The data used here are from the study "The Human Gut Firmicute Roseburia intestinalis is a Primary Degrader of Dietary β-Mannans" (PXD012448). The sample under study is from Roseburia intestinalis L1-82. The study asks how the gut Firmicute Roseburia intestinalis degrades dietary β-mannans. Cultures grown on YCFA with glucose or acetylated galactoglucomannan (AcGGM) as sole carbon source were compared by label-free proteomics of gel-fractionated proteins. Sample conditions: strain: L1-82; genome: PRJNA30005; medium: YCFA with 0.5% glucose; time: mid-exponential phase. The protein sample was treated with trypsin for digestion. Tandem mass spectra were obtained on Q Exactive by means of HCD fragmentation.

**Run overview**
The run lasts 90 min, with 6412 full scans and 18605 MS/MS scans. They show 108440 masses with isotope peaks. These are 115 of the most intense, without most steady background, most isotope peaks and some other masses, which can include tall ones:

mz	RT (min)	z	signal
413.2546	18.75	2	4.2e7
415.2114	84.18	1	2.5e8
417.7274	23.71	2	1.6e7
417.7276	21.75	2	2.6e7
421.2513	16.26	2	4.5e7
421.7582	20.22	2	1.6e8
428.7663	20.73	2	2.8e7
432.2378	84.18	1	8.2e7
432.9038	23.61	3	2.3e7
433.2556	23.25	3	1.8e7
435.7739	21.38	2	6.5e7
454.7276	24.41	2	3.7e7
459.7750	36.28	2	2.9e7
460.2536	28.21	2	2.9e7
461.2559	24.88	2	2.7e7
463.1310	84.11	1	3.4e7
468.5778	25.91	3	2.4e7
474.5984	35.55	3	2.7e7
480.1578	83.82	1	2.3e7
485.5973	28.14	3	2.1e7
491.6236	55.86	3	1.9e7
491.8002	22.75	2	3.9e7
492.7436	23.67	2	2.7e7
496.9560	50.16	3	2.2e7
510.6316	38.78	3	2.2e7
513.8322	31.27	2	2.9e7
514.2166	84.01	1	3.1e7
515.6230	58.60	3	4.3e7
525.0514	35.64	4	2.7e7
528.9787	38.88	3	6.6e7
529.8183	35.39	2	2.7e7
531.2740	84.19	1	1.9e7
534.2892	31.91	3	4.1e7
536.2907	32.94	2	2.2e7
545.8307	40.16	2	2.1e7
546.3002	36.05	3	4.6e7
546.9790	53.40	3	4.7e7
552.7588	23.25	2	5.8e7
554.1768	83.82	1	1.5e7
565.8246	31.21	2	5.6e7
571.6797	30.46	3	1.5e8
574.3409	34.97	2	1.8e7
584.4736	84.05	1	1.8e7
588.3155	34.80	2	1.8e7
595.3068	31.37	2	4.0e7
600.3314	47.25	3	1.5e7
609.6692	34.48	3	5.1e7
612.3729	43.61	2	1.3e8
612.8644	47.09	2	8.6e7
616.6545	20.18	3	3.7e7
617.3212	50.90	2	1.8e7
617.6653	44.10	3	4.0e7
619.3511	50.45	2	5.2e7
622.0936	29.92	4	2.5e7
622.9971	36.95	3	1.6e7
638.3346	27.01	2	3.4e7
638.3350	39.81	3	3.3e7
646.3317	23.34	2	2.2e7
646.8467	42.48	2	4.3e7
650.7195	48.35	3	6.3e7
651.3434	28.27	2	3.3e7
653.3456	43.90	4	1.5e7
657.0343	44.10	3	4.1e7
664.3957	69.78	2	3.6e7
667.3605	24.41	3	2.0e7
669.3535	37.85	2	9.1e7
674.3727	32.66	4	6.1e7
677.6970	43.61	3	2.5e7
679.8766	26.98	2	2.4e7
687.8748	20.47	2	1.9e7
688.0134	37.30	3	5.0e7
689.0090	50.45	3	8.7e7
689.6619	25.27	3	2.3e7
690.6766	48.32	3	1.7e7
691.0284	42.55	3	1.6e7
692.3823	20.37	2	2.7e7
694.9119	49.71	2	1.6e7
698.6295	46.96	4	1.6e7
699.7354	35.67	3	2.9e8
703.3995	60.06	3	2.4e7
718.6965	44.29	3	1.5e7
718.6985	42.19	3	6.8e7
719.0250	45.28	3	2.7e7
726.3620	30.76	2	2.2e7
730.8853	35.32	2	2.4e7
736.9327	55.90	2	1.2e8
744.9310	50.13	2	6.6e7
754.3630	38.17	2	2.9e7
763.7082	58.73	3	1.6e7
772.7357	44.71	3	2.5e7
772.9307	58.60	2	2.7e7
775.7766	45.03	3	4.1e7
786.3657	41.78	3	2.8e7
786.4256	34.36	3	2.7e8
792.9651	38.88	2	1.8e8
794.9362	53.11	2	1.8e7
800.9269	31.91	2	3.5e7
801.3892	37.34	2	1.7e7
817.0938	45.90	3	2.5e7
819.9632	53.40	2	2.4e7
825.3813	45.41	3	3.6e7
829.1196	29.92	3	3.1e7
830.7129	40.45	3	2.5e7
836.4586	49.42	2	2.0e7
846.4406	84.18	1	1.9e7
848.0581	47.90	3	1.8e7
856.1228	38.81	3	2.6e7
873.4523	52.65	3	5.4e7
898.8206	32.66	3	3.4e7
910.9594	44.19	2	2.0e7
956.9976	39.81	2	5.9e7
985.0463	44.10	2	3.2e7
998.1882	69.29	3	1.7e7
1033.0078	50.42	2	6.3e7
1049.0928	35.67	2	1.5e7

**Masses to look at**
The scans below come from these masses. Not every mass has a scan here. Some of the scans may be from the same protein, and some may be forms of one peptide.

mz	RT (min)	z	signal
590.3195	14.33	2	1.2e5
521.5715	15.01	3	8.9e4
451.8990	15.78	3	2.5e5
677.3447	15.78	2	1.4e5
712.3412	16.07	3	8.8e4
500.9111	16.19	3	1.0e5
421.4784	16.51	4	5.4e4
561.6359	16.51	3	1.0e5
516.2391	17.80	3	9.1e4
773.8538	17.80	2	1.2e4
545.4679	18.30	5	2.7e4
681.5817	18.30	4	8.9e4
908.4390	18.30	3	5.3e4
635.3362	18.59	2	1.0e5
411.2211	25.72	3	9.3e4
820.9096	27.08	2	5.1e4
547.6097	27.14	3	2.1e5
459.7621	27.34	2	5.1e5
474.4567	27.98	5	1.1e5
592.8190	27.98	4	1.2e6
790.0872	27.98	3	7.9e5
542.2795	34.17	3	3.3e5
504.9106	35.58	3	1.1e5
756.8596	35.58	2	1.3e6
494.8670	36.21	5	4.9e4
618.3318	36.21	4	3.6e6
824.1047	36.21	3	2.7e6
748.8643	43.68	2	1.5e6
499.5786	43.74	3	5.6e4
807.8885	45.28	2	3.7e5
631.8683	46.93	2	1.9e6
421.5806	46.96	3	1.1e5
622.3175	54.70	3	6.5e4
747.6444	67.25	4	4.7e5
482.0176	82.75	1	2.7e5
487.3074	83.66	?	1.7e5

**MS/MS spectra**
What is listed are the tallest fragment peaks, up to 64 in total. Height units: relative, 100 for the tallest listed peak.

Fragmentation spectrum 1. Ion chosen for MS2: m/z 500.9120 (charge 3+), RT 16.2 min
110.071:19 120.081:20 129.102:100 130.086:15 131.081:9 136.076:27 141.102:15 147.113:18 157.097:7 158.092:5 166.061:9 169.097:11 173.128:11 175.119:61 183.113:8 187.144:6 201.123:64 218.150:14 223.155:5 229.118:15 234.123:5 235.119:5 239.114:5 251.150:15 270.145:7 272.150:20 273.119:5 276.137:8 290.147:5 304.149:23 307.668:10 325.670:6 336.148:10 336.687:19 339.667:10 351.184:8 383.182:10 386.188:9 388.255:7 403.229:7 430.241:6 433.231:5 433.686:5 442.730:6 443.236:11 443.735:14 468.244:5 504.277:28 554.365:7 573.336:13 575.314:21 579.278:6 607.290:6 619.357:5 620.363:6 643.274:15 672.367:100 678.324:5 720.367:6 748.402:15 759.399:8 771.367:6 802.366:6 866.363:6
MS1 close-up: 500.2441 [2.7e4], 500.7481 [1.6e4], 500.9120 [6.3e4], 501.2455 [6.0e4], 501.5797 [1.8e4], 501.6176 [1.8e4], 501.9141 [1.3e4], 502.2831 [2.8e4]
ID: M[Oxidation]KTFM[Oxidation]ASPATIDR
Conf.: 99%
From: Large ribosomal subunit protein uL13 (rplM, C7G8L1)
Peak assignments: [(672.367, "y6"), (175.119, "y1"), (504.277, "y4"), (575.314, "y5"), (120.081, "F immonium"), (336.687, "y6^2"), (336.148, "b5^2"), (276.137, "b2"), (759.399, "y7"), (270.145, "int PAT"), (403.229, "y3"), (607.290, "b5-64"), (290.147, "y2"), (678.324, "b6-64"), (158.092, "y1-17"), (273.119, "y2-17")]
Probably co-isolated: KVGVIGAGTM[Oxidation]GQGIAK [z=3] - y1 147.113, y2 218.150, y4 388.255, b6 554.365, y6 573.336, y7 720.367

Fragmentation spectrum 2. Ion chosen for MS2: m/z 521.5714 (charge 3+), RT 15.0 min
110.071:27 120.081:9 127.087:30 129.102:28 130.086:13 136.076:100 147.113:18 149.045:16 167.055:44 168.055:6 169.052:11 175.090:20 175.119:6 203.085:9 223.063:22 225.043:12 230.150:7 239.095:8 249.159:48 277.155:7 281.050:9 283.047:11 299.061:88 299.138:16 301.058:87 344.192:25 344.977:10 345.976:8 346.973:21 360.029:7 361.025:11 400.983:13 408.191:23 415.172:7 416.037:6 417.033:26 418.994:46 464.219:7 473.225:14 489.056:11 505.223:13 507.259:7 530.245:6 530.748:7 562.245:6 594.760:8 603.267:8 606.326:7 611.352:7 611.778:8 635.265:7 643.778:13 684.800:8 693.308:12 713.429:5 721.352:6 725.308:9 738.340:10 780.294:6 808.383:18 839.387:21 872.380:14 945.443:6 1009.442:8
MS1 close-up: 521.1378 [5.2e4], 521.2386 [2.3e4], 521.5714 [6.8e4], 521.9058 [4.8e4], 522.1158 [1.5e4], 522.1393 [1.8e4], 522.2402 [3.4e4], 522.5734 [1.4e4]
ID: IYYNHSDYVGGM[Oxidation]K
Conf.: 99%
From: Large ribosomal subunit protein uL13 (rplM, C7G8L1)
Peak assignments: [(136.076, "Y immonium"), (249.159, "a2"), (129.102, "y1-18"), (110.071, "H immonium"), (344.192, "y4-64"), (408.191, "y4"), (147.113, "y1"), (808.383, "y8-64"), (473.225, "y9-64^2"), (872.380, "y8"), (505.223, "y9^2"), (643.778, "y11^2"), (130.086, "y1-17"), (693.308, "y12-64^2"), (725.308, "y12^2"), (611.778, "y11-64^2"), (1009.442, "y9"), (530.748, "y10-64^2 iso1"), (635.265, "y11-17^2"), (230.150, "y2-64"), (277.155, "b2"), (415.172, "int YNH"), (606.326, "y6-64"), (507.259, "y5"), (945.443, "y9-64"), (721.352, "y7-64"), (562.245, "y10^2"), (530.245, "y10-64^2")]

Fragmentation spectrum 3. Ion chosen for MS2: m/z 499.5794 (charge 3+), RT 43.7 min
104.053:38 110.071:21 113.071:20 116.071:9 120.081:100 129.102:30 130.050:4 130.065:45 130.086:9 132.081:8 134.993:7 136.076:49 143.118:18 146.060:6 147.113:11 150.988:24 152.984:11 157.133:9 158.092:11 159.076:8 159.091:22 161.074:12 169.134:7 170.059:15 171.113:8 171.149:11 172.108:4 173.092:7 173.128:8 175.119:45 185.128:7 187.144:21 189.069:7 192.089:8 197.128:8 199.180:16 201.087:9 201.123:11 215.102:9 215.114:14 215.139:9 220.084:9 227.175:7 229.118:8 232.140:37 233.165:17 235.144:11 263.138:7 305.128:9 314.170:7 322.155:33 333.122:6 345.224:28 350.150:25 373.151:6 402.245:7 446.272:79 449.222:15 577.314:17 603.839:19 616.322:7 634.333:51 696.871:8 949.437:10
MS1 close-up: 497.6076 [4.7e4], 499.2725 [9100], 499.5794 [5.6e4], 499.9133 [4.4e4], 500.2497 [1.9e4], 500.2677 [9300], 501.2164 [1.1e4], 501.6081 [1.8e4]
ID: WYVVDAEGMTLGR
Conf.: 99%
From: Large ribosomal subunit protein uL13 (rplM, C7G8L1)
Peak assignments: [(446.272, "y4"), (634.333, "y6"), (136.076, "Y immonium"), (175.119, "y1"), (104.053, "M immonium"), (232.140, "y2"), (322.155, "a2"), (345.224, "y3"), (350.150, "b2"), (159.091, "W immonium"), (187.144, "int TL-28"), (143.118, "int LG-28"), (577.314, "y5"), (449.222, "b3"), (215.114, "y2-17"), (161.074, "int GM-28"), (158.092, "y1-17"), (235.144, "int YV-28"), (949.437, "y9"), (201.087, "int AE"), (215.102, "int VD"), (215.139, "int TL"), (171.113, "int LG"), (197.128, "int TL-18"), (263.138, "int YV"), (173.092, "int AE-28"), (314.170, "int VVD"), (616.322, "y6-18"), (189.069, "int GM")]

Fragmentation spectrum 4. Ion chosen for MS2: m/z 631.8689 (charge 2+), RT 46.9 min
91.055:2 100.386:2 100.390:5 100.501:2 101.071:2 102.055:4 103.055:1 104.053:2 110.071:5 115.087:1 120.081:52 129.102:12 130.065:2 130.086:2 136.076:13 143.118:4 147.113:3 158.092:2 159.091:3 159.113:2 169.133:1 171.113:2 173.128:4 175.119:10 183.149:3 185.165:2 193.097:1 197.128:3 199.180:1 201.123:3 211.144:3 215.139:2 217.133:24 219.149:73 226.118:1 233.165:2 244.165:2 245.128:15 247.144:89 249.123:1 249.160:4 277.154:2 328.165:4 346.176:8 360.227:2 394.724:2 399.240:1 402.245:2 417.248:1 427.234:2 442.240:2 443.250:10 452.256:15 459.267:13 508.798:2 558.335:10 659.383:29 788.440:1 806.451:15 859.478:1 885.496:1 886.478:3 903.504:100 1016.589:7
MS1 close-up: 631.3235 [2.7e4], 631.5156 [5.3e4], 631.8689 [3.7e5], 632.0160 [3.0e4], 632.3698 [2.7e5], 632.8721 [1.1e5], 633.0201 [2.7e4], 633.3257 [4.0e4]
ID: VFIPFTVGGGIR
Conf.: 99%
From: Imidazole glycerol phosphate synthase subunit HisF (hisF, C7G6V6)
Peak assignments: [(903.504, "y9"), (247.144, "b2"), (219.149, "a2"), (120.081, "F immonium"), (659.383, "y7"), (217.133, "int PF-28"), (806.451, "y8"), (452.256, "y9^2"), (245.128, "int PF"), (459.267, "y5"), (558.335, "y6"), (443.250, "y9-18^2"), (175.119, "y1"), (346.176, "int PFT"), (1016.589, "y10"), (173.128, "int TV-28"), (143.118, "int GI-28"), (328.165, "int PFT-18"), (183.149, "int IP-28"), (211.144, "int IP"), (886.478, "y9-17"), (201.123, "int TV"), (360.227, "b3"), (402.245, "y4"), (508.798, "y10^2"), (442.240, "y5-17"), (171.113, "int GI"), (158.092, "y1-17"), (394.724, "y8-18^2"), (788.440, "y8-18"), (885.496, "y9-18"), (249.123, "int FT")]

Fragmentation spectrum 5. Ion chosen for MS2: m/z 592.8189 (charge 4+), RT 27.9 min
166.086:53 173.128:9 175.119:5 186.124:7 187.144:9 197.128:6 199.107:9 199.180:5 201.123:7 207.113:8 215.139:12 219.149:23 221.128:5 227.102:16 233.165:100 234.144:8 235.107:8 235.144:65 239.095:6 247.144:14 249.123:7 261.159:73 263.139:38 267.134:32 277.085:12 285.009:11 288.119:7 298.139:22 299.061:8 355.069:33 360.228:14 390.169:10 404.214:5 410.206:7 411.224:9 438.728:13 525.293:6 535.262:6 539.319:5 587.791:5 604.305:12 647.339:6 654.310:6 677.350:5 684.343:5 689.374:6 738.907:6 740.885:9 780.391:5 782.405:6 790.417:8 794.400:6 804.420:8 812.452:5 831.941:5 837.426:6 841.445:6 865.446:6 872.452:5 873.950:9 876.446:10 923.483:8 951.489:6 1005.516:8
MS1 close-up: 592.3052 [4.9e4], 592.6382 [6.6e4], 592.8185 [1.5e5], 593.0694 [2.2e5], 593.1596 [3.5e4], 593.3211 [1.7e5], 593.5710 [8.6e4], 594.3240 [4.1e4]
ID: LFVYVGPDHKHAAQKPEALTF
Conf.: 90%
From: Large ribosomal subunit protein uL13 (rplM, C7G8L1)
Peak assignments: [(233.165, "a2"), (261.159, "b2"), (166.086, "y1"), (267.134, "y2"), (298.139, "int PEA"), (360.228, "b3"), (873.950, "y16^2"), (411.224, "int PEAL"), (923.483, "y17^2"), (410.206, "int FVY"), (249.123, "y2-18"), (782.405, "b14^2"), (647.339, "b11^2"), (677.350, "y6")]

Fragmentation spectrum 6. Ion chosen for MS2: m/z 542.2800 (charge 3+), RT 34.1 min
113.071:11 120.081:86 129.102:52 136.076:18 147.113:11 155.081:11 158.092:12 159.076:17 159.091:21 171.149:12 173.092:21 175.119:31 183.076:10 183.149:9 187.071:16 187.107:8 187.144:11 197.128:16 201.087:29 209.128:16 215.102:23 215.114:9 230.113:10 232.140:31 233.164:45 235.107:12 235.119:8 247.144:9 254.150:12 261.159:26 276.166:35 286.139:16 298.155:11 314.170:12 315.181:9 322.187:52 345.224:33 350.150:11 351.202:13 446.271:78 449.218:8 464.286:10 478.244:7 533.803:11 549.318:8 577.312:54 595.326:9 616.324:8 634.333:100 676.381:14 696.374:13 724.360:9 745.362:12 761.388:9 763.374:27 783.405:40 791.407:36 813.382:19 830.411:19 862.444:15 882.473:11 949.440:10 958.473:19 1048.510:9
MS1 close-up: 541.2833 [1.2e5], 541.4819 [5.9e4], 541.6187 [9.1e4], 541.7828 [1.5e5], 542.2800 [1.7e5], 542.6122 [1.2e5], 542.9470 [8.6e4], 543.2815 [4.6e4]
Against scan 3, this peptide measures about 128.10 Da heavier. Shared peaks include that scan's y1, y2, y3, y4, y6 and y9. Shifted by that mass: scan 3's b2 to 478.244 (b3 here), b3 to 577.312 (b4 here).
ID: KWYVVDAEGMTLGR
Conf.: 99%
From: Large ribosomal subunit protein uL13 (rplM, C7G8L1)
Peak assignments: [(634.333, "y6"), (446.271, "y4"), (577.312, "b4"), (791.407, "b6"), (345.224, "y3"), (175.119, "y1"), (232.140, "y2"), (201.087, "int AE"), (763.374, "y7"), (215.102, "int VD"), (173.092, "int AE-28"), (159.091, "W immonium"), (136.076, "Y immonium"), (159.076, "int DA-28"), (286.139, "int VDA"), (187.071, "int DA"), (862.444, "b7"), (676.381, "b5"), (745.362, "y7-18"), (158.092, "b2^2"), (314.170, "int VVD"), (298.155, "b2-17"), (350.150, "int WY"), (949.440, "y9"), (183.076, "int AE-18"), (315.181, "b2"), (215.114, "y2-17"), (1048.510, "b9"), (187.107, "int VD-28"), (616.324, "y6-18"), (449.218, "int WYV"), (549.318, "a4"), (478.244, "b3")]

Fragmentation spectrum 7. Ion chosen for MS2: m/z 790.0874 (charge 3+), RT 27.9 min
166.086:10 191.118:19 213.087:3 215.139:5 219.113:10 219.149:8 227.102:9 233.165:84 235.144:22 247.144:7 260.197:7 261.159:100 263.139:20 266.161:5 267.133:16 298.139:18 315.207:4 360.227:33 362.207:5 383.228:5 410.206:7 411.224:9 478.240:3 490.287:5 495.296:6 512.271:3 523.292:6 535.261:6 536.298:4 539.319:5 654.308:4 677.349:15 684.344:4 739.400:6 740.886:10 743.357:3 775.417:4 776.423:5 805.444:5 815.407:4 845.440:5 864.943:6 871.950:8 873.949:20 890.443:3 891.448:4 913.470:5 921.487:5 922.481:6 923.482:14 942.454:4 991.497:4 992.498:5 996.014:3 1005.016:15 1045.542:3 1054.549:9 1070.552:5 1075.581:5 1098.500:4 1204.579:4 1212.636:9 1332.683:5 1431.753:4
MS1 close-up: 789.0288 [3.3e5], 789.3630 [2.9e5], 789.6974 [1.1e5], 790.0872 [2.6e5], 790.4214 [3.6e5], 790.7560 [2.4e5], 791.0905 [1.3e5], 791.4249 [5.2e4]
Same neutral mass as scan 5, at another charge and at about the same time. Shared peaks include scan 5's b2, b3, y1, y2, y6, y16^2 and y17^2.
ID: LFVYVGPDHKHAAQKPEALTF
Conf.: 99%
From: Large ribosomal subunit protein uL13 (rplM, C7G8L1)
Peak assignments: [(261.159, "b2"), (233.165, "a2"), (360.227, "b3"), (235.144, "int VY-28"), (873.949, "y16^2"), (263.139, "int VY"), (298.139, "int PEA"), (267.133, "y2"), (677.349, "y6"), (1005.016, "y18^2"), (923.482, "y17^2"), (166.086, "y1"), (227.102, "int PE"), (411.224, "int PEAL"), (1054.549, "y19^2"), (1212.636, "y11"), (219.149, "int FV-28"), (247.144, "int FV"), (410.206, "int FVY"), (864.943, "y16-18^2"), (523.292, "b4"), (495.296, "a4"), (739.400, "y13^2"), (266.161, "int HK"), (845.440, "y15^2"), (805.444, "y7"), (215.139, "int LT"), (362.207, "y3-18"), (1075.581, "y10"), (1045.542, "y19-18^2"), (213.087, "int PD"), (478.240, "int PDHK"), (996.014, "y18-18^2"), (512.271, "int PEALT")]
Probably co-isolated: AFLDAHQNAEEM[Oxidation]TDADVTELK [z=3] - b2 219.113, y2 260.197, y4 490.287, y7 775.417, y8 890.443, y9 991.497

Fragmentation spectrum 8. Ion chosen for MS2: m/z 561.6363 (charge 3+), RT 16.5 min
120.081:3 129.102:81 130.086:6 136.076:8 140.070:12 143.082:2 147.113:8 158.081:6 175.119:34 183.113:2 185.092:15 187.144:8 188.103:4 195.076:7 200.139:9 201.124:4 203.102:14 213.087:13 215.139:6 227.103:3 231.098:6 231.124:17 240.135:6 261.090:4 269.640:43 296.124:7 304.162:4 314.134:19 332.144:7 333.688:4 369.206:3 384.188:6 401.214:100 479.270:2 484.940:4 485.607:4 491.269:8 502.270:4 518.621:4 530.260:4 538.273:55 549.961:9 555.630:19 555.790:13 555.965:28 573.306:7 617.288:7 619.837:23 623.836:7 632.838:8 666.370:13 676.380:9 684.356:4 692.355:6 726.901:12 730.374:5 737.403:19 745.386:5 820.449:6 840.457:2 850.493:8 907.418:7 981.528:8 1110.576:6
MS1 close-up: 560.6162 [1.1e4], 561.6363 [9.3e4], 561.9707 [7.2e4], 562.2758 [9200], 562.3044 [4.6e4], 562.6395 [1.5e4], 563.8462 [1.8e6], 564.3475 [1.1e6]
ID: ETTLKEMLAKHPER
Conf.: 99%
From: Large ribosomal subunit protein uL13 (rplM, C7G8L1)
Peak assignments: [(401.214, "y3"), (538.273, "y4"), (269.640, "y4^2"), (175.119, "y1"), (555.965, "parent-18^3 iso1"), (619.837, "y10^2"), (555.630, "parent-18^3"), (314.134, "b3-18"), (737.403, "y6"), (203.102, "a2"), (555.790, "y9^2"), (213.087, "b2-18"), (666.370, "y5"), (726.901, "y12^2"), (676.380, "y11^2"), (200.139, "int AK"), (187.144, "int TL-28"), (491.269, "y8^2"), (632.838, "b11-18^2"), (981.528, "y8"), (850.493, "y7"), (332.144, "b3"), (231.098, "b2"), (384.188, "y3-17"), (1110.576, "y9"), (215.139, "int TL"), (502.270, "int LKEM"), (304.162, "y2"), (261.090, "int EM"), (333.688, "y5^2"), (518.621, "y13^3"), (684.356, "b6-18"), (484.940, "y12^3"), (227.103, "int PE"), (369.206, "y6^2")]

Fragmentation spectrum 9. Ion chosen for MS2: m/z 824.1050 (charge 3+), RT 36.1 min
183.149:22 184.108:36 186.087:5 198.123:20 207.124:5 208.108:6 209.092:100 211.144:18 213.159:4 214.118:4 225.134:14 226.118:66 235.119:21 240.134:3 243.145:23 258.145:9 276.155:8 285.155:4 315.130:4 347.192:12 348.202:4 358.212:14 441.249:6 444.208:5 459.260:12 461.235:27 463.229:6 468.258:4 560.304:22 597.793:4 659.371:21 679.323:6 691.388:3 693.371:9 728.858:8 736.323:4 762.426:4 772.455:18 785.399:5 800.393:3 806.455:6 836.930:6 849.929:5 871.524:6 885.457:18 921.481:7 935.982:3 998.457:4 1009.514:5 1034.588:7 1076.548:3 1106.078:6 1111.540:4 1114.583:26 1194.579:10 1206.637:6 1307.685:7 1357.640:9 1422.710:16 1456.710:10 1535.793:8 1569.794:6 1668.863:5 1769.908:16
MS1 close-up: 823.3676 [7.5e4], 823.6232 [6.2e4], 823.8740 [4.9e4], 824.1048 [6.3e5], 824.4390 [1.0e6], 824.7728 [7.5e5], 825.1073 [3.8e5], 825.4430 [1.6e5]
ID: NKPIFTPHIDTGDYVIVVNAEK
Conf.: 99%
From: Large ribosomal subunit protein uL13 (rplM, C7G8L1)
Peak assignments: [(226.118, "b2-17"), (461.235, "y4"), (1114.583, "y20^2"), (243.145, "b2"), (183.149, "int PI-28"), (560.304, "y5"), (659.371, "y6"), (235.119, "int PH"), (772.455, "y7"), (211.144, "int PI"), (885.457, "y16^2"), (1769.908, "y16"), (1422.710, "y13"), (225.134, "b2-18"), (358.212, "int PIF"), (347.192, "y3"), (459.260, "int PIFT"), (258.145, "y2-18"), (693.371, "int PIFTPH"), (1535.793, "y14"), (276.155, "y2"), (1307.685, "y12"), (1034.588, "y9"), (836.930, "y15^2"), (871.524, "y8"), (463.229, "int PHID"), (1206.637, "y11"), (1106.078, "y20-17^2"), (207.124, "int PH-28"), (186.087, "int NA"), (444.208, "y4-17"), (849.929, "b15^2"), (1009.514, "y18^2"), (285.155, "int VNA"), (315.130, "int NAE"), (468.258, "b8^2"), (214.118, "int VN"), (348.202, "int PHI"), (213.159, "int VI"), (935.982, "y17^2"), (800.393, "b14^2")]

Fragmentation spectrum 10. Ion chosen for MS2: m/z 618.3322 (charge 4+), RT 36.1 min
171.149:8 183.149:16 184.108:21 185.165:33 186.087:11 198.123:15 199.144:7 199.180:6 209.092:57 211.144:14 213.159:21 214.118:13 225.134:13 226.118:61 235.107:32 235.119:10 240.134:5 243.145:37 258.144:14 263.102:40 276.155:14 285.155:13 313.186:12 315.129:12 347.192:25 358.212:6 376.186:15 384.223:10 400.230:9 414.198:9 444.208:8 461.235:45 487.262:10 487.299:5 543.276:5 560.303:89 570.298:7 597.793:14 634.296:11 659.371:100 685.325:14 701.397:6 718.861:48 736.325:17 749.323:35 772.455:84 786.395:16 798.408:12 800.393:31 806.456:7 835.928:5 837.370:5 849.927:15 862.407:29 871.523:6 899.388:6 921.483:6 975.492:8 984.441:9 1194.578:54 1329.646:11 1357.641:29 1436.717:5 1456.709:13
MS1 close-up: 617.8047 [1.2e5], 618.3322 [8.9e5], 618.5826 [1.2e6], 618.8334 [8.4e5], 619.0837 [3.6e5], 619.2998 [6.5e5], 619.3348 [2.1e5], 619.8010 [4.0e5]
The same neutral mass as scan 9, in a different charge state and at about the same time. Shared peaks include that scan's b15^2, y2, y3, y4, y5, y6, y7 and y8.
ID: NKPIFTPHIDTGDYVIVVNAEK
Conf.: 90%
From: Large ribosomal subunit protein uL13 (rplM, C7G8L1)
Peak assignments: [(659.371, "y6"), (560.303, "y5"), (772.455, "y7"), (226.118, "b2-17"), (718.861, "b13^2"), (461.235, "y4"), (243.145, "b2"), (185.165, "int VI-28"), (800.393, "b14^2"), (347.192, "y3"), (213.159, "int VI"), (183.149, "int PI-28"), (849.927, "b15^2"), (258.144, "y2-18"), (211.144, "int PI"), (276.155, "y2"), (225.134, "b2-18"), (214.118, "int VN"), (285.155, "int VNA"), (313.186, "int VVN"), (315.129, "int NAE"), (186.087, "int NA"), (384.223, "int VVNA"), (235.119, "int PH"), (414.198, "int VNAE"), (444.208, "y4-17"), (171.149, "int VV-28"), (199.144, "int VV"), (871.523, "y8"), (358.212, "int PIF"), (701.397, "b6"), (1436.717, "b13"), (543.276, "y5-17")]
Probably co-isolated: DFLLDM[Oxidation]SPAGR [z=2] - b2 263.102, b3 376.186, y4 400.230, y5 487.262, y6 634.296, y7 749.323, y8 862.407, y9 975.492

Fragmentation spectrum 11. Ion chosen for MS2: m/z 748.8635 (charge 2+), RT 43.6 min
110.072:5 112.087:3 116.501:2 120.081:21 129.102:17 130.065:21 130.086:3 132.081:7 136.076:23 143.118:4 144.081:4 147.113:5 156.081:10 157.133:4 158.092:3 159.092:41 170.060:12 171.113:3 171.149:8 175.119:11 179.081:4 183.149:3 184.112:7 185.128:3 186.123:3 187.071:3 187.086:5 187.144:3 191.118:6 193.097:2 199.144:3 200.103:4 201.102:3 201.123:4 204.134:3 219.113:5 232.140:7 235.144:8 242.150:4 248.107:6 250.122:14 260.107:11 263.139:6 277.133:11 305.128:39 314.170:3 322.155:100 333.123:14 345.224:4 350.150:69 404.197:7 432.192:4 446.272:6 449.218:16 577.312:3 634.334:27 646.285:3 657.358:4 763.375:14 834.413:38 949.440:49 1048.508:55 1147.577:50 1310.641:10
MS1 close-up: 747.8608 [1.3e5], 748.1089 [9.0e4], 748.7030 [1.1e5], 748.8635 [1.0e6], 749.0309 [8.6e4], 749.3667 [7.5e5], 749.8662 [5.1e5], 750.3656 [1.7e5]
The same neutral mass as scan 3, in a different charge state and at about the same time. The peaks in common include scan 3's b3, y1, y2, y3, y4, y5, y6 and y9.
ID: WYVVDAEGMTLGR
Conf.: 99%
From: Large ribosomal subunit protein uL13 (rplM, C7G8L1)
Peak assignments: [(322.155, "a2"), (350.150, "b2"), (1048.508, "y10"), (1147.577, "y11"), (949.440, "y9"), (159.092, "W immonium"), (834.413, "y8"), (634.334, "y6"), (136.076, "Y immonium"), (449.218, "b3"), (763.375, "y7"), (175.119, "y1"), (1310.641, "y12"), (235.144, "int YV-28"), (171.149, "int VV-28"), (232.140, "y2"), (446.272, "y4"), (263.139, "int YV"), (345.224, "y3"), (143.118, "int LG-28"), (158.092, "y1-17"), (199.144, "int VV"), (577.312, "y5"), (187.071, "int DA"), (314.170, "int VVD"), (171.113, "int LG"), (112.087, "R-17 immonium")]

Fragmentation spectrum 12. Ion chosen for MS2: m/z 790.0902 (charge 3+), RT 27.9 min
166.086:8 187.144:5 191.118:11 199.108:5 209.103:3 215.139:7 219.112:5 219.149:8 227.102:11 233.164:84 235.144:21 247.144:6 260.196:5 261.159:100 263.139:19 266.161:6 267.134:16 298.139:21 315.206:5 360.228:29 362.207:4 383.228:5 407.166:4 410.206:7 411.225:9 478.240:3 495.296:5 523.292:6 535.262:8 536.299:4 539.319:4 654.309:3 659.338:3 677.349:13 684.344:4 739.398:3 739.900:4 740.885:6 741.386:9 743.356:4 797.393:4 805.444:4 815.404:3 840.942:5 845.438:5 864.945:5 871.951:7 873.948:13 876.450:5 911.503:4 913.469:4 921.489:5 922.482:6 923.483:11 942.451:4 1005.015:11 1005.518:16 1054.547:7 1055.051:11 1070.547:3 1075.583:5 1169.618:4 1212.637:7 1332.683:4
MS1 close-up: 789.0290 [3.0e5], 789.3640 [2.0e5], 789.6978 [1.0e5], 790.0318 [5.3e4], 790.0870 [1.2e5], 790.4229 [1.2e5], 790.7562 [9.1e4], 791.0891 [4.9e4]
The same neutral mass as scan 5, in a different charge state and at about the same time. The peaks in common include scan 5's b2, b3, y1, y2, y6, y16^2 and y17^2.
ID: LFVYVGPDHKHAAQKPEALTF
Conf.: 99%
From: Large ribosomal subunit protein uL13 (rplM, C7G8L1)
Peak assignments: [(261.159, "b2"), (233.164, "a2"), (360.228, "b3"), (235.144, "int VY-28"), (298.139, "int PEA"), (263.139, "int VY"), (1005.518, "y18^2 iso1"), (267.134, "y2"), (677.349, "y6"), (873.948, "y16^2"), (227.102, "int PE"), (1005.015, "y18^2"), (1055.051, "y19^2 iso1"), (923.483, "y17^2"), (411.225, "int PEAL"), (166.086, "y1"), (219.149, "int FV-28"), (410.206, "int FVY"), (1212.637, "y11"), (215.139, "int LT"), (1054.547, "y19^2"), (247.144, "int FV"), (523.292, "b4"), (266.161, "int HK"), (495.296, "a4"), (845.438, "y15^2"), (864.945, "y16-18^2"), (187.144, "int LT-28"), (199.108, "int PE-28"), (1075.583, "y10"), (362.207, "y3-18"), (805.444, "y7"), (739.900, "y13^2 iso1"), (407.166, "int GPDH"), (739.398, "y13^2"), (478.240, "int PDHK"), (209.103, "int HA"), (659.338, "y6-18")]

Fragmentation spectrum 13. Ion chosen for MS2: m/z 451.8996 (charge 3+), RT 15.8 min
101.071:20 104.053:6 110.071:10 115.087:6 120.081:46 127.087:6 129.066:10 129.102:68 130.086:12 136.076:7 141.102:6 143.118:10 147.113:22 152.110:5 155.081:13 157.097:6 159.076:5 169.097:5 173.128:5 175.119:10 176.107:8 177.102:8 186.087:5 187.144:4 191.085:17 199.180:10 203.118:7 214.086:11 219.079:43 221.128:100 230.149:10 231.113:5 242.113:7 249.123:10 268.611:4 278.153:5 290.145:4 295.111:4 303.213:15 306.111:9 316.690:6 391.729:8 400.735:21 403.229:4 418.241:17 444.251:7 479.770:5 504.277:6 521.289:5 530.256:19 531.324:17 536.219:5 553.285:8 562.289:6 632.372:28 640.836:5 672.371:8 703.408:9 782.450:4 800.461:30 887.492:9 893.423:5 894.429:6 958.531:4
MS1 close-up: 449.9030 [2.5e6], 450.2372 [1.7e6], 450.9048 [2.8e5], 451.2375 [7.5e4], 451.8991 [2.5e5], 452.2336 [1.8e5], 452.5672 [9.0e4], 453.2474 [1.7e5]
ID: TFM[Oxidation]ASPATIDRK
Conf.: 99%
From: Large ribosomal subunit protein uL13 (rplM, C7G8L1)
Peak assignments: [(221.128, "a2"), (129.102, "y1-18"), (120.081, "F immonium"), (219.079, "int M[Oxidation]A"), (800.461, "y7"), (632.372, "y5"), (147.113, "y1"), (400.735, "y7^2"), (531.324, "y4"), (191.085, "int M[Oxidation]A-28"), (418.241, "y3"), (303.213, "y2"), (130.086, "y1-17"), (249.123, "b2"), (703.408, "y6"), (887.492, "y8"), (306.111, "int M[Oxidation]AS"), (553.285, "y10^2"), (391.729, "y7-18^2"), (444.251, "y8^2"), (104.053, "M immonium"), (141.102, "int PA-28"), (316.690, "y5^2"), (169.097, "int PA"), (536.219, "b5-18"), (152.110, "y2^2"), (231.113, "b2-18"), (159.076, "int AS"), (521.289, "y10-64^2"), (479.770, "y9^2"), (958.531, "y9"), (782.450, "y7-18"), (295.111, "int FM[Oxidation]")]

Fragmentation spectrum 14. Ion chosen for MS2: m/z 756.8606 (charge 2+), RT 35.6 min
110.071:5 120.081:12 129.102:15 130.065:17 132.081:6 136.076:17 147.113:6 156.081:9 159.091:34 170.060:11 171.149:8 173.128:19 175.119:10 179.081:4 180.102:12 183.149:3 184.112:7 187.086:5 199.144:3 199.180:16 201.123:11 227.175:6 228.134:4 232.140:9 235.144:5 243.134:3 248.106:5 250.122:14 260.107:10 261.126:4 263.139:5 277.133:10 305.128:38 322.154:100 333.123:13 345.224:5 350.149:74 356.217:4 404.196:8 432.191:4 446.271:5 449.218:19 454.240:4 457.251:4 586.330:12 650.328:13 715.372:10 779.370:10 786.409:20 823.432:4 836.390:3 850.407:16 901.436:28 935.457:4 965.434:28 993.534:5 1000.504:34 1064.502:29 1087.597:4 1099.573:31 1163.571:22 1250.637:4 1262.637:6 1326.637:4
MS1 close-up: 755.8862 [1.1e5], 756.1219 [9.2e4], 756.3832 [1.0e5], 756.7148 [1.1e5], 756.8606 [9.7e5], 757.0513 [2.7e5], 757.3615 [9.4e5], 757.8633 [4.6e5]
Against scan 3, the neutral mass is about 15.99 Da heavier. Shared peaks include scan 3's b2, b3, y1, y2, y3 and y4. Shifted by that mass: that scan's y6 to 650.328, y9 to 965.434.
ID: WYVVDAEGM[Oxidation]TLGR
Conf.: 99%
From: Large ribosomal subunit protein uL13 (rplM, C7G8L1)
Peak assignments: [(322.154, "a2"), (350.149, "b2"), (1000.504, "y10-64"), (159.091, "W immonium"), (1099.573, "y11-64"), (1064.502, "y10"), (901.436, "y9-64"), (965.434, "y9"), (1163.571, "y11"), (786.409, "y8-64"), (449.218, "b3"), (136.076, "Y immonium"), (850.407, "y8"), (650.328, "y6"), (586.330, "y6-64"), (175.119, "y1"), (715.372, "y7-64"), (779.370, "y7"), (232.140, "y2"), (171.149, "int VV-28"), (1262.637, "y12-64"), (263.139, "int YV"), (235.144, "int YV-28"), (446.271, "y4"), (345.224, "y3"), (1326.637, "y12"), (199.144, "int VV")]

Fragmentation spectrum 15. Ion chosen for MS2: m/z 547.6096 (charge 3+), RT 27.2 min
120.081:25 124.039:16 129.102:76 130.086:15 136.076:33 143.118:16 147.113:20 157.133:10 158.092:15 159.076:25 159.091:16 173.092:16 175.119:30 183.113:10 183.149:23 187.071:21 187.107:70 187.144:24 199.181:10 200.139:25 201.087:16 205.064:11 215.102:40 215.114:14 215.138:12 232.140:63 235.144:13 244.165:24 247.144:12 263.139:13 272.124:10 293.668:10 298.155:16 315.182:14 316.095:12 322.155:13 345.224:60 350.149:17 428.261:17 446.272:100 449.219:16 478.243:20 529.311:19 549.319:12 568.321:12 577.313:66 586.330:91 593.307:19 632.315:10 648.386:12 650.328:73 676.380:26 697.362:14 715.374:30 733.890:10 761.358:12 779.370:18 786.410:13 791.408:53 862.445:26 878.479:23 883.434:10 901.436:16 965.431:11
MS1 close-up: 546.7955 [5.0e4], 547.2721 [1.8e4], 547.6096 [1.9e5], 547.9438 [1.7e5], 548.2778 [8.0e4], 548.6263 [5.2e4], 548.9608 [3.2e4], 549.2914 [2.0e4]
Relative to scan 6, the neutral mass is about 15.99 Da heavier. The peaks in common include that scan's b4, b5, b6, b7, y1, y2, y3 and y4. Moved by the same mass: that scan's y6 to 650.328, y7 to 779.370, y9 to 965.431.
ID: KWYVVDAEGM[Oxidation]TLGR
Conf.: 99%
From: Large ribosomal subunit protein uL13 (rplM, C7G8L1)
Peak assignments: [(446.272, "y4"), (586.330, "y6-64"), (650.328, "y6"), (187.107, "int VD-28"), (577.313, "b4"), (232.140, "y2"), (345.224, "y3"), (791.408, "b6"), (215.102, "int VD"), (136.076, "Y immonium"), (175.119, "y1"), (715.374, "y7-64"), (862.445, "b7"), (676.380, "b5"), (159.076, "int DA-28"), (187.144, "int TL-28"), (187.071, "int DA"), (478.243, "b3"), (529.311, "y5-64"), (593.307, "y5"), (779.370, "y7"), (350.149, "int WY"), (428.261, "y4-18"), (449.219, "int WYV"), (173.092, "int AE-28"), (201.087, "int AE"), (159.091, "W immonium"), (901.436, "y9-64"), (298.155, "b2-17"), (158.092, "b2^2"), (315.182, "b2"), (215.114, "y2-17"), (235.144, "int YV-28"), (322.155, "int WY-28"), (263.139, "int YV"), (786.410, "y8-64"), (648.386, "a5"), (215.138, "int TL"), (761.358, "y7-18"), (549.319, "a4"), (965.431, "y9"), (205.064, "int GM[Oxidation]"), (632.315, "y6-18")]

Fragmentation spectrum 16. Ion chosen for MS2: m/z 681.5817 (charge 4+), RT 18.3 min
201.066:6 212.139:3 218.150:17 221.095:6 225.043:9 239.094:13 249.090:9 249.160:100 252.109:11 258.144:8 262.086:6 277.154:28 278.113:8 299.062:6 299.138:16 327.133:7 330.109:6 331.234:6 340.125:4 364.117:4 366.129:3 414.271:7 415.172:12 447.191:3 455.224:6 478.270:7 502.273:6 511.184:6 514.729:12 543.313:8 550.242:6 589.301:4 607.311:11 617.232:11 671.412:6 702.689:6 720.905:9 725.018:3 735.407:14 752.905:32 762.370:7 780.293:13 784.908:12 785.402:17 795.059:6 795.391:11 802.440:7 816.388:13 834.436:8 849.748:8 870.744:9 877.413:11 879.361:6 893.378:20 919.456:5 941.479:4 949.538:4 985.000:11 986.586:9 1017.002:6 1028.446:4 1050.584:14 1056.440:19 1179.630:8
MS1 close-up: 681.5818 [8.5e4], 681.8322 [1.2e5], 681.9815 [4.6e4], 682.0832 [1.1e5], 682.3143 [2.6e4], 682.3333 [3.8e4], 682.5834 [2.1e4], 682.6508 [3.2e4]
ID: IYYNHSDYVGGM[Oxidation]KETTLKEM[Oxidation]LAK
Conf.: 99%
From: Large ribosomal subunit protein uL13 (rplM, C7G8L1)
Peak assignments: [(249.160, "a2"), (752.905, "y14-64^2"), (277.154, "b2"), (893.378, "b7"), (1056.440, "b8"), (218.150, "y2"), (299.138, "int YY-28"), (735.407, "y6"), (1050.584, "y9"), (816.388, "y21^3"), (415.172, "int YNH"), (784.908, "y14^2"), (607.311, "y5"), (985.000, "y18-64^2"), (252.109, "int NH"), (986.586, "y9-64"), (870.744, "y22^3"), (543.313, "y5-64"), (1179.630, "y10"), (834.436, "y15^2"), (258.144, "int KE"), (278.113, "int YN"), (478.270, "y4"), (414.271, "y4-64"), (802.440, "y15-64^2"), (327.133, "int YY"), (671.412, "y6-64"), (331.234, "y3"), (262.086, "int GGM[Oxidation]"), (1017.002, "y18^2"), (1028.446, "a8"), (340.125, "int HSD"), (589.301, "y5-18"), (949.538, "y8"), (366.129, "int SDY"), (447.191, "b7^2")]

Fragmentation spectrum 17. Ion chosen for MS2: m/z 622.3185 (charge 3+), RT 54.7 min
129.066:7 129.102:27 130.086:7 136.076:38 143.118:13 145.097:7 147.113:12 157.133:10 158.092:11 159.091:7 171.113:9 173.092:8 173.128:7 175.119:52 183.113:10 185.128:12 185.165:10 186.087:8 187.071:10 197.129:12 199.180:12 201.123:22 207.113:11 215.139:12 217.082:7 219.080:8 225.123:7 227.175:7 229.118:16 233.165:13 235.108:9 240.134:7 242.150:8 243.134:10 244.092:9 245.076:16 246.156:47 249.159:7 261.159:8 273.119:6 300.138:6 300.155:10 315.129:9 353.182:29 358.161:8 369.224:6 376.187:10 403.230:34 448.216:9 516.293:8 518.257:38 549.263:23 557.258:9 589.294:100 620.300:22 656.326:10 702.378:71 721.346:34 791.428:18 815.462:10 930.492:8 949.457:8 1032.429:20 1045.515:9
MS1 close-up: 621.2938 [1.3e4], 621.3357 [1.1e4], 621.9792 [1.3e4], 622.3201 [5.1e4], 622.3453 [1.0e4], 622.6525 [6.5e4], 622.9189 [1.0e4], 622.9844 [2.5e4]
ID: AGADELVFLDITATSDAR
Conf.: 99%
From: Imidazole glycerol phosphate synthase subunit HisF (hisF, C7G6V6)
Peak assignments: [(702.378, "y13-18^2"), (175.119, "y1"), (246.156, "y2"), (721.346, "y7"), (549.263, "y5"), (620.300, "y6"), (158.092, "y1-17"), (376.187, "int FLD"), (656.326, "b7"), (315.129, "b4"), (557.258, "b6"), (448.216, "y4"), (244.092, "int GAD"), (1045.515, "y10-17"), (358.161, "int DEL"), (949.457, "y9"), (129.066, "b2")]

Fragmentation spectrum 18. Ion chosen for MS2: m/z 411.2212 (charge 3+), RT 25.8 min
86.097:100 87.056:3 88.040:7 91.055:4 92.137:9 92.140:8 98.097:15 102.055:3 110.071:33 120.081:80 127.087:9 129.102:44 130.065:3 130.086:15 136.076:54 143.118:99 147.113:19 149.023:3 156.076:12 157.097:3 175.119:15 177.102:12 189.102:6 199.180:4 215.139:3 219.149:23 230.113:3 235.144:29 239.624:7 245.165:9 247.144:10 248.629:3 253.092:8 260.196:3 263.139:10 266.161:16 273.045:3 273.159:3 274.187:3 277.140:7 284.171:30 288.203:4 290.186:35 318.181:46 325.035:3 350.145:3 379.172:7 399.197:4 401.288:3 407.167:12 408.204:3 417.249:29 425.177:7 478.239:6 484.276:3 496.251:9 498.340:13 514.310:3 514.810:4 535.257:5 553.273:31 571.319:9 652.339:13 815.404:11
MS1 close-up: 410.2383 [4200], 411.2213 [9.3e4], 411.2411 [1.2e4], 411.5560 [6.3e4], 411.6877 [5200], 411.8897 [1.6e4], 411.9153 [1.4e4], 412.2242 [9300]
ID: [Carbamidomethyl]-LFVYVGPDHK
Conf.: 70%
From: Large ribosomal subunit protein uL13 (rplM, C7G8L1), if the peptide is right
Peak assignments: [(86.097, "L/I immonium"), (143.118, "a1"), (120.081, "F immonium"), (136.076, "Y immonium"), (318.181, "b2"), (129.102, "y1-18"), (290.186, "a2"), (110.071, "H immonium"), (553.273, "y5"), (284.171, "y2"), (235.144, "int VY-28"), (417.249, "b3"), (219.149, "int FV-28"), (147.113, "y1"), (266.161, "y2-18"), (130.086, "y1-17"), (652.339, "y6"), (407.167, "int GPDH"), (815.404, "y7"), (263.139, "int VY"), (247.144, "int FV"), (496.251, "y4"), (253.092, "int DH"), (239.624, "y4-18^2"), (277.140, "y5^2"), (88.040, "D immonium"), (478.239, "y4-18"), (535.257, "y5-18"), (399.197, "y3"), (350.145, "int PDH"), (157.097, "int VG"), (408.204, "y7^2"), (248.629, "y4^2")]

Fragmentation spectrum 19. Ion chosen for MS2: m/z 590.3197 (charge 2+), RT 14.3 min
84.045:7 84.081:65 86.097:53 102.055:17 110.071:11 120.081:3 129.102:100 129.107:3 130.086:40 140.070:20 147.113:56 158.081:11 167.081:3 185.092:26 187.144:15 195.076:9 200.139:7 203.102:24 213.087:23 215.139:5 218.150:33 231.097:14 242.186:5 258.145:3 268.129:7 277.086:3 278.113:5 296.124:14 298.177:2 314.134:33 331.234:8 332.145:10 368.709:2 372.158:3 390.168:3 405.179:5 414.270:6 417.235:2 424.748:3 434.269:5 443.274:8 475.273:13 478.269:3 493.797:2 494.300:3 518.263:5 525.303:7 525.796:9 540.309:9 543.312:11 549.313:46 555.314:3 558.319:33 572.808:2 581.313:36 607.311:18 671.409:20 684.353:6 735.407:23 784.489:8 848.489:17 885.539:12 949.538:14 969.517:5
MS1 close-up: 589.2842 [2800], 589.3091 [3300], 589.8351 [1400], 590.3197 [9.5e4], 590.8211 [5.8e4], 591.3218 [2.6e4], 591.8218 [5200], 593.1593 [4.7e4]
Against scan 16, this peptide measures about 1543.67 Da lighter. Recurring here: that scan's y2, y3, y4, y5, y6 and y8.
ID: ETTLKEM[Oxidation]LAK
Conf.: 99%
From: Large ribosomal subunit protein uL13 (rplM, C7G8L1)
Peak assignments: [(129.102, "y1-18"), (84.081, "K-17 immonium"), (147.113, "y1"), (86.097, "L/I immonium"), (130.086, "y1-17"), (581.313, "parent-18^2"), (558.319, "parent-64^2"), (218.150, "y2"), (314.134, "b3-18"), (203.102, "a2"), (735.407, "y6"), (213.087, "b2-18"), (671.409, "y6-64"), (607.311, "y5"), (848.489, "y7"), (102.055, "a1"), (187.144, "int TL-28"), (231.097, "b2"), (949.538, "y8"), (475.273, "y8^2"), (885.539, "y8-64"), (543.312, "y5-64"), (332.145, "b3"), (525.796, "y9^2"), (331.234, "y3"), (443.274, "y8-64^2"), (784.489, "y7-64"), (84.045, "E-18 immonium"), (200.139, "y2-18"), (684.353, "b6-18"), (414.270, "y4-64"), (215.139, "int TL"), (518.263, "int LKEM[Oxidation]"), (405.179, "int KEM[Oxidation]"), (242.186, "int LK"), (372.158, "int EM[Oxidation]L-18"), (555.314, "b5-18"), (424.748, "y7^2"), (478.269, "y4"), (277.086, "int EM[Oxidation]"), (494.300, "y9-64^2 iso1"), (390.168, "int EM[Oxidation]L"), (258.145, "int KE"), (493.797, "y9-64^2")]

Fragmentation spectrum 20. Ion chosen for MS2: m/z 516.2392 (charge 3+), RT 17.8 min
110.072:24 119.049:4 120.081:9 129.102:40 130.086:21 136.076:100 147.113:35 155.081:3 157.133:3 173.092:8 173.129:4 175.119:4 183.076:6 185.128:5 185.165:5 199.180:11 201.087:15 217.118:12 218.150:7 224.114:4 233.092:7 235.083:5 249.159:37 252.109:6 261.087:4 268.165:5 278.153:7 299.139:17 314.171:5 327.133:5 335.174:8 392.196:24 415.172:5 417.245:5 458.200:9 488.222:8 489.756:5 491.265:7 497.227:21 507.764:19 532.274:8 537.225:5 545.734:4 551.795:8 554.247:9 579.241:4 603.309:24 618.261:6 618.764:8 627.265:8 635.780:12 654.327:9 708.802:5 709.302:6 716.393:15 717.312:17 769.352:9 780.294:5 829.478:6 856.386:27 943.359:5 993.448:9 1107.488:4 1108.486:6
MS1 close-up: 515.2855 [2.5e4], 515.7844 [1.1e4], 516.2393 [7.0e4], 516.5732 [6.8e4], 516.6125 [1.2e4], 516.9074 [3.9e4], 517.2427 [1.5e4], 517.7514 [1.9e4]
Relative to scan 2, this peptide measures about 16.00 Da lighter. The peaks in common include that scan's y1. Moved by the same mass, divided by the ion's charge: that scan's y4 to 392.196, y5 to 491.265, y8 to 856.386, y9 to 993.448, y9^2 to 497.227.
ID: IYYNHSDYVGGMK
Conf.: 99%
From: Large ribosomal subunit protein uL13 (rplM, C7G8L1)
Peak assignments: [(136.076, "Y immonium"), (129.102, "y1-18"), (249.159, "a2"), (147.113, "y1"), (856.386, "y8"), (110.072, "H immonium"), (392.196, "y4"), (130.086, "y1-17"), (497.227, "y9^2"), (299.139, "int YY-28"), (717.312, "y12^2"), (635.780, "y11^2"), (993.448, "y9"), (769.352, "y7"), (554.247, "y10^2"), (654.327, "y6"), (335.174, "y3"), (488.222, "y9-18^2"), (627.265, "y11-17^2"), (491.265, "y5"), (278.153, "y2"), (252.109, "int NH"), (709.302, "y12-17^2 iso1"), (327.133, "int YY"), (708.802, "y12-17^2"), (415.172, "int YNH"), (1107.488, "y10"), (545.734, "y10-17^2"), (224.114, "int NH-28")]

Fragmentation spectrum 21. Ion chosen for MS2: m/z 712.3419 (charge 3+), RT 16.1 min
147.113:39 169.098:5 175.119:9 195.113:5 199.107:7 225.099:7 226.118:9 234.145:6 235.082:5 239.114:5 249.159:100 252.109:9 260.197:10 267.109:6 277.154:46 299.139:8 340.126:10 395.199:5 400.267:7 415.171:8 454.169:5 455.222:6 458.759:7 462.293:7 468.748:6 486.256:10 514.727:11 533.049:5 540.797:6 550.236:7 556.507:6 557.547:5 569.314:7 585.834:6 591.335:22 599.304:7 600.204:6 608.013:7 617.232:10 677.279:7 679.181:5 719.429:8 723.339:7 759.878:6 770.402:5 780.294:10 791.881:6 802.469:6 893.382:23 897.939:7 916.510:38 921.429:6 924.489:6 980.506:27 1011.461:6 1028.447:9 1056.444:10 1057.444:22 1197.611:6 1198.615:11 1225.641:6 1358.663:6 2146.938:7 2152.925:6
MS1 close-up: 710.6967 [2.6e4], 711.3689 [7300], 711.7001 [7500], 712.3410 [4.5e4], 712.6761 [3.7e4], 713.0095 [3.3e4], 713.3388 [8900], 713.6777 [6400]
Relative to scan 2, this peptide measures about 572.31 Da heavier. The peaks in common include scan 2's b2 and y1. Moved by the same mass, divided by the ion's charge: that scan's y4 to 980.506 (y9 here), y12^2 to 1011.461 (y17^2 here).
ID: IYYNHSDYVGGM[Oxidation]KETTLK
Conf.: 99%
From: Large ribosomal subunit protein uL13 (rplM, C7G8L1)
Peak assignments: [(249.159, "a2"), (277.154, "b2"), (147.113, "y1"), (916.510, "y9-64"), (980.506, "y9"), (893.382, "b7"), (591.335, "y5"), (340.126, "int HSD"), (1056.444, "b8"), (260.197, "y2"), (252.109, "int NH"), (1028.447, "a8"), (415.171, "int YNH"), (719.429, "y6"), (462.293, "y4"), (225.099, "int HS"), (1011.461, "y17^2"), (802.469, "y7-64"), (921.429, "y16-17^2"), (454.169, "int NHSD")]

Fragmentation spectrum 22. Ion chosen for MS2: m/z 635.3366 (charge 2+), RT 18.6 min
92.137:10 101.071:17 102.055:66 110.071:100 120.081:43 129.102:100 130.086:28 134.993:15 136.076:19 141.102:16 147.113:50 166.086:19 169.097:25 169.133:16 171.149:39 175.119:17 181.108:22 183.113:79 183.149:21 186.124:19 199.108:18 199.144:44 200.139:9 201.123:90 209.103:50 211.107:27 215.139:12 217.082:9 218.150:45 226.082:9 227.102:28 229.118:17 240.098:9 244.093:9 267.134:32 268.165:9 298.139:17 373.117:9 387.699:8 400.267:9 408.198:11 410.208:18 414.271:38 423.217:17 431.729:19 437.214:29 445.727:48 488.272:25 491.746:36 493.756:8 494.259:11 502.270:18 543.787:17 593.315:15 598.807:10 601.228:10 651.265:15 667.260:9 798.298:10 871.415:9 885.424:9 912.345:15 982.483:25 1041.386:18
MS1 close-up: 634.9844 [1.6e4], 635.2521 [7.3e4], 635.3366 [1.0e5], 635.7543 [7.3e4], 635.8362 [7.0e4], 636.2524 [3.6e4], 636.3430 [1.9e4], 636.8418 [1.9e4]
ID: HAAQK[Carbamidomethyl]PEALTF
Conf.: 90%
From: Large ribosomal subunit protein uL13 (rplM, C7G8L1)
Peak assignments: [(110.071, "H immonium"), (102.055, "E immonium"), (209.103, "b2"), (445.727, "b8^2"), (120.081, "F immonium"), (267.134, "y2"), (437.214, "b8-17^2"), (181.108, "a2"), (166.086, "y1"), (502.270, "b9^2"), (410.208, "b7^2"), (543.787, "b10-18^2"), (298.139, "int PEA"), (101.071, "Q immonium"), (593.315, "b5"), (408.198, "b4"), (493.756, "b9-17^2")]

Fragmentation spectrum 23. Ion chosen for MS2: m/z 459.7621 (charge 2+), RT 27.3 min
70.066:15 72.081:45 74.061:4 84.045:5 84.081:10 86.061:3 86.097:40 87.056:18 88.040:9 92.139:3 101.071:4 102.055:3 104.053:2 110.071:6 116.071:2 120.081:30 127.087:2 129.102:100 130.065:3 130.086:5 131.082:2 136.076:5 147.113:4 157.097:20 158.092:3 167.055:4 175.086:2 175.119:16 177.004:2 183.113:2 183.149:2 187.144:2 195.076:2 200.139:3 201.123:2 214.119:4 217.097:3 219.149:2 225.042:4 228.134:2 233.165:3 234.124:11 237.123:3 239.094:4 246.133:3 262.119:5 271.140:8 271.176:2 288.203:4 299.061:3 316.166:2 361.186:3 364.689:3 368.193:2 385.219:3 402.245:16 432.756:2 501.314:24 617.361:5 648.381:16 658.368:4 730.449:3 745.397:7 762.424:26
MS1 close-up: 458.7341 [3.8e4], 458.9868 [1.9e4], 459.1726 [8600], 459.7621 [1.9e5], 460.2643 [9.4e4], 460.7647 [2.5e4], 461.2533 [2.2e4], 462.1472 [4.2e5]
ID: GVNFVNLR
Conf.: 99%
From: Imidazole glycerol phosphate synthase subunit HisF (hisF, C7G6V6)
Peak assignments: [(129.102, "a2"), (72.081, "V immonium"), (86.097, "L/I immonium"), (120.081, "F immonium"), (762.424, "y6"), (501.314, "y4"), (157.097, "b2"), (87.056, "N immonium"), (402.245, "y3"), (648.381, "y5"), (175.119, "y1"), (234.124, "int NF-28"), (271.140, "b3"), (745.397, "y6-17"), (262.119, "int NF"), (288.203, "y2"), (214.119, "int VN"), (385.219, "y3-17"), (158.092, "y1-17"), (361.186, "int VNF"), (200.139, "int NL-28"), (271.176, "y2-17"), (228.134, "int NL")]

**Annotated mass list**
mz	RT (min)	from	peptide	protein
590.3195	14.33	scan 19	ETTLKEM[Oxidation]LAK	rplM
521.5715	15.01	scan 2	IYYNHSDYVGGM[Oxidation]K	rplM
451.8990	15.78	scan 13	TFM[Oxidation]ASPATIDRK	rplM
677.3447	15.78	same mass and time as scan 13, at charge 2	TFM[Oxidation]ASPATIDRK	rplM
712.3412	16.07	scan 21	IYYNHSDYVGGM[Oxidation]KETTLK	rplM
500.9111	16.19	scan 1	M[Oxidation]KTFM[Oxidation]ASPATIDR	rplM
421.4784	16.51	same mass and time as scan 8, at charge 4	ETTLKEMLAKHPER	rplM
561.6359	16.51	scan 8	ETTLKEMLAKHPER	rplM
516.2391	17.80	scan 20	IYYNHSDYVGGMK	rplM
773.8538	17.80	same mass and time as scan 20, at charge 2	IYYNHSDYVGGMK	rplM
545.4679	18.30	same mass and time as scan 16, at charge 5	IYYNHSDYVGGM[Oxidation]KETTLKEM[Oxidation]LAK	rplM
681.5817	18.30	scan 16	IYYNHSDYVGGM[Oxidation]KETTLKEM[Oxidation]LAK	rplM
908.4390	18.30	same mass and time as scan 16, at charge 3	IYYNHSDYVGGM[Oxidation]KETTLKEM[Oxidation]LAK	rplM
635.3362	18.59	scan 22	HAAQK[Carbamidomethyl]PEALTF	rplM
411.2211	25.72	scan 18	[Carbamidomethyl]-LFVYVGPDHK (uncertain)	rplM, if the peptide is right
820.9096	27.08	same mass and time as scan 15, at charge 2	KWYVVDAEGM[Oxidation]TLGR	rplM
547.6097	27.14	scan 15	KWYVVDAEGM[Oxidation]TLGR	rplM
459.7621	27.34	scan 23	GVNFVNLR	hisF
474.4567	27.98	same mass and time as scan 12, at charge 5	LFVYVGPDHKHAAQKPEALTF	rplM
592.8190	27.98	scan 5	LFVYVGPDHKHAAQKPEALTF	rplM
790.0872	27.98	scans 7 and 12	LFVYVGPDHKHAAQKPEALTF	rplM
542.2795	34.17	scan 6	KWYVVDAEGMTLGR	rplM
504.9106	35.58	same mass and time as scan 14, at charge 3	WYVVDAEGM[Oxidation]TLGR	rplM
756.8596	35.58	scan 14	WYVVDAEGM[Oxidation]TLGR	rplM
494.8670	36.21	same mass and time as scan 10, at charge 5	NKPIFTPHIDTGDYVIVVNAEK	rplM
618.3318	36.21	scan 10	NKPIFTPHIDTGDYVIVVNAEK	rplM
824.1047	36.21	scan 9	NKPIFTPHIDTGDYVIVVNAEK	rplM
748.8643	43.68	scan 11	WYVVDAEGMTLGR	rplM
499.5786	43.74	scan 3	WYVVDAEGMTLGR	rplM
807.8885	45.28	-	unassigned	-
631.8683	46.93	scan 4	VFIPFTVGGGIR	hisF
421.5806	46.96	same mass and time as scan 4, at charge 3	VFIPFTVGGGIR	hisF
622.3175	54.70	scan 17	AGADELVFLDITATSDAR	hisF
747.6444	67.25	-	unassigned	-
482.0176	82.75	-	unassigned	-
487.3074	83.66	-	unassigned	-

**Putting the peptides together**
- Scans 1, 2, 3, 5, 6, 7, 8, 9, 10, 11, 12, 13, 14, 15, 16, 19, 20, 21 and 22: 12 peptides of Large ribosomal subunit protein uL13 (rplM, C7G8L1). These scans cover residues 1-27, 40-61, 73-99 and 122-142 of its 142 residues. Scan 18 may belong here too.
- Scans 4, 17 and 23: 3 peptides of Imidazole glycerol phosphate synthase subunit HisF (hisF, C7G6V6). These scans cover residues 20-27, 42-59 and 73-84 of its 253 residues.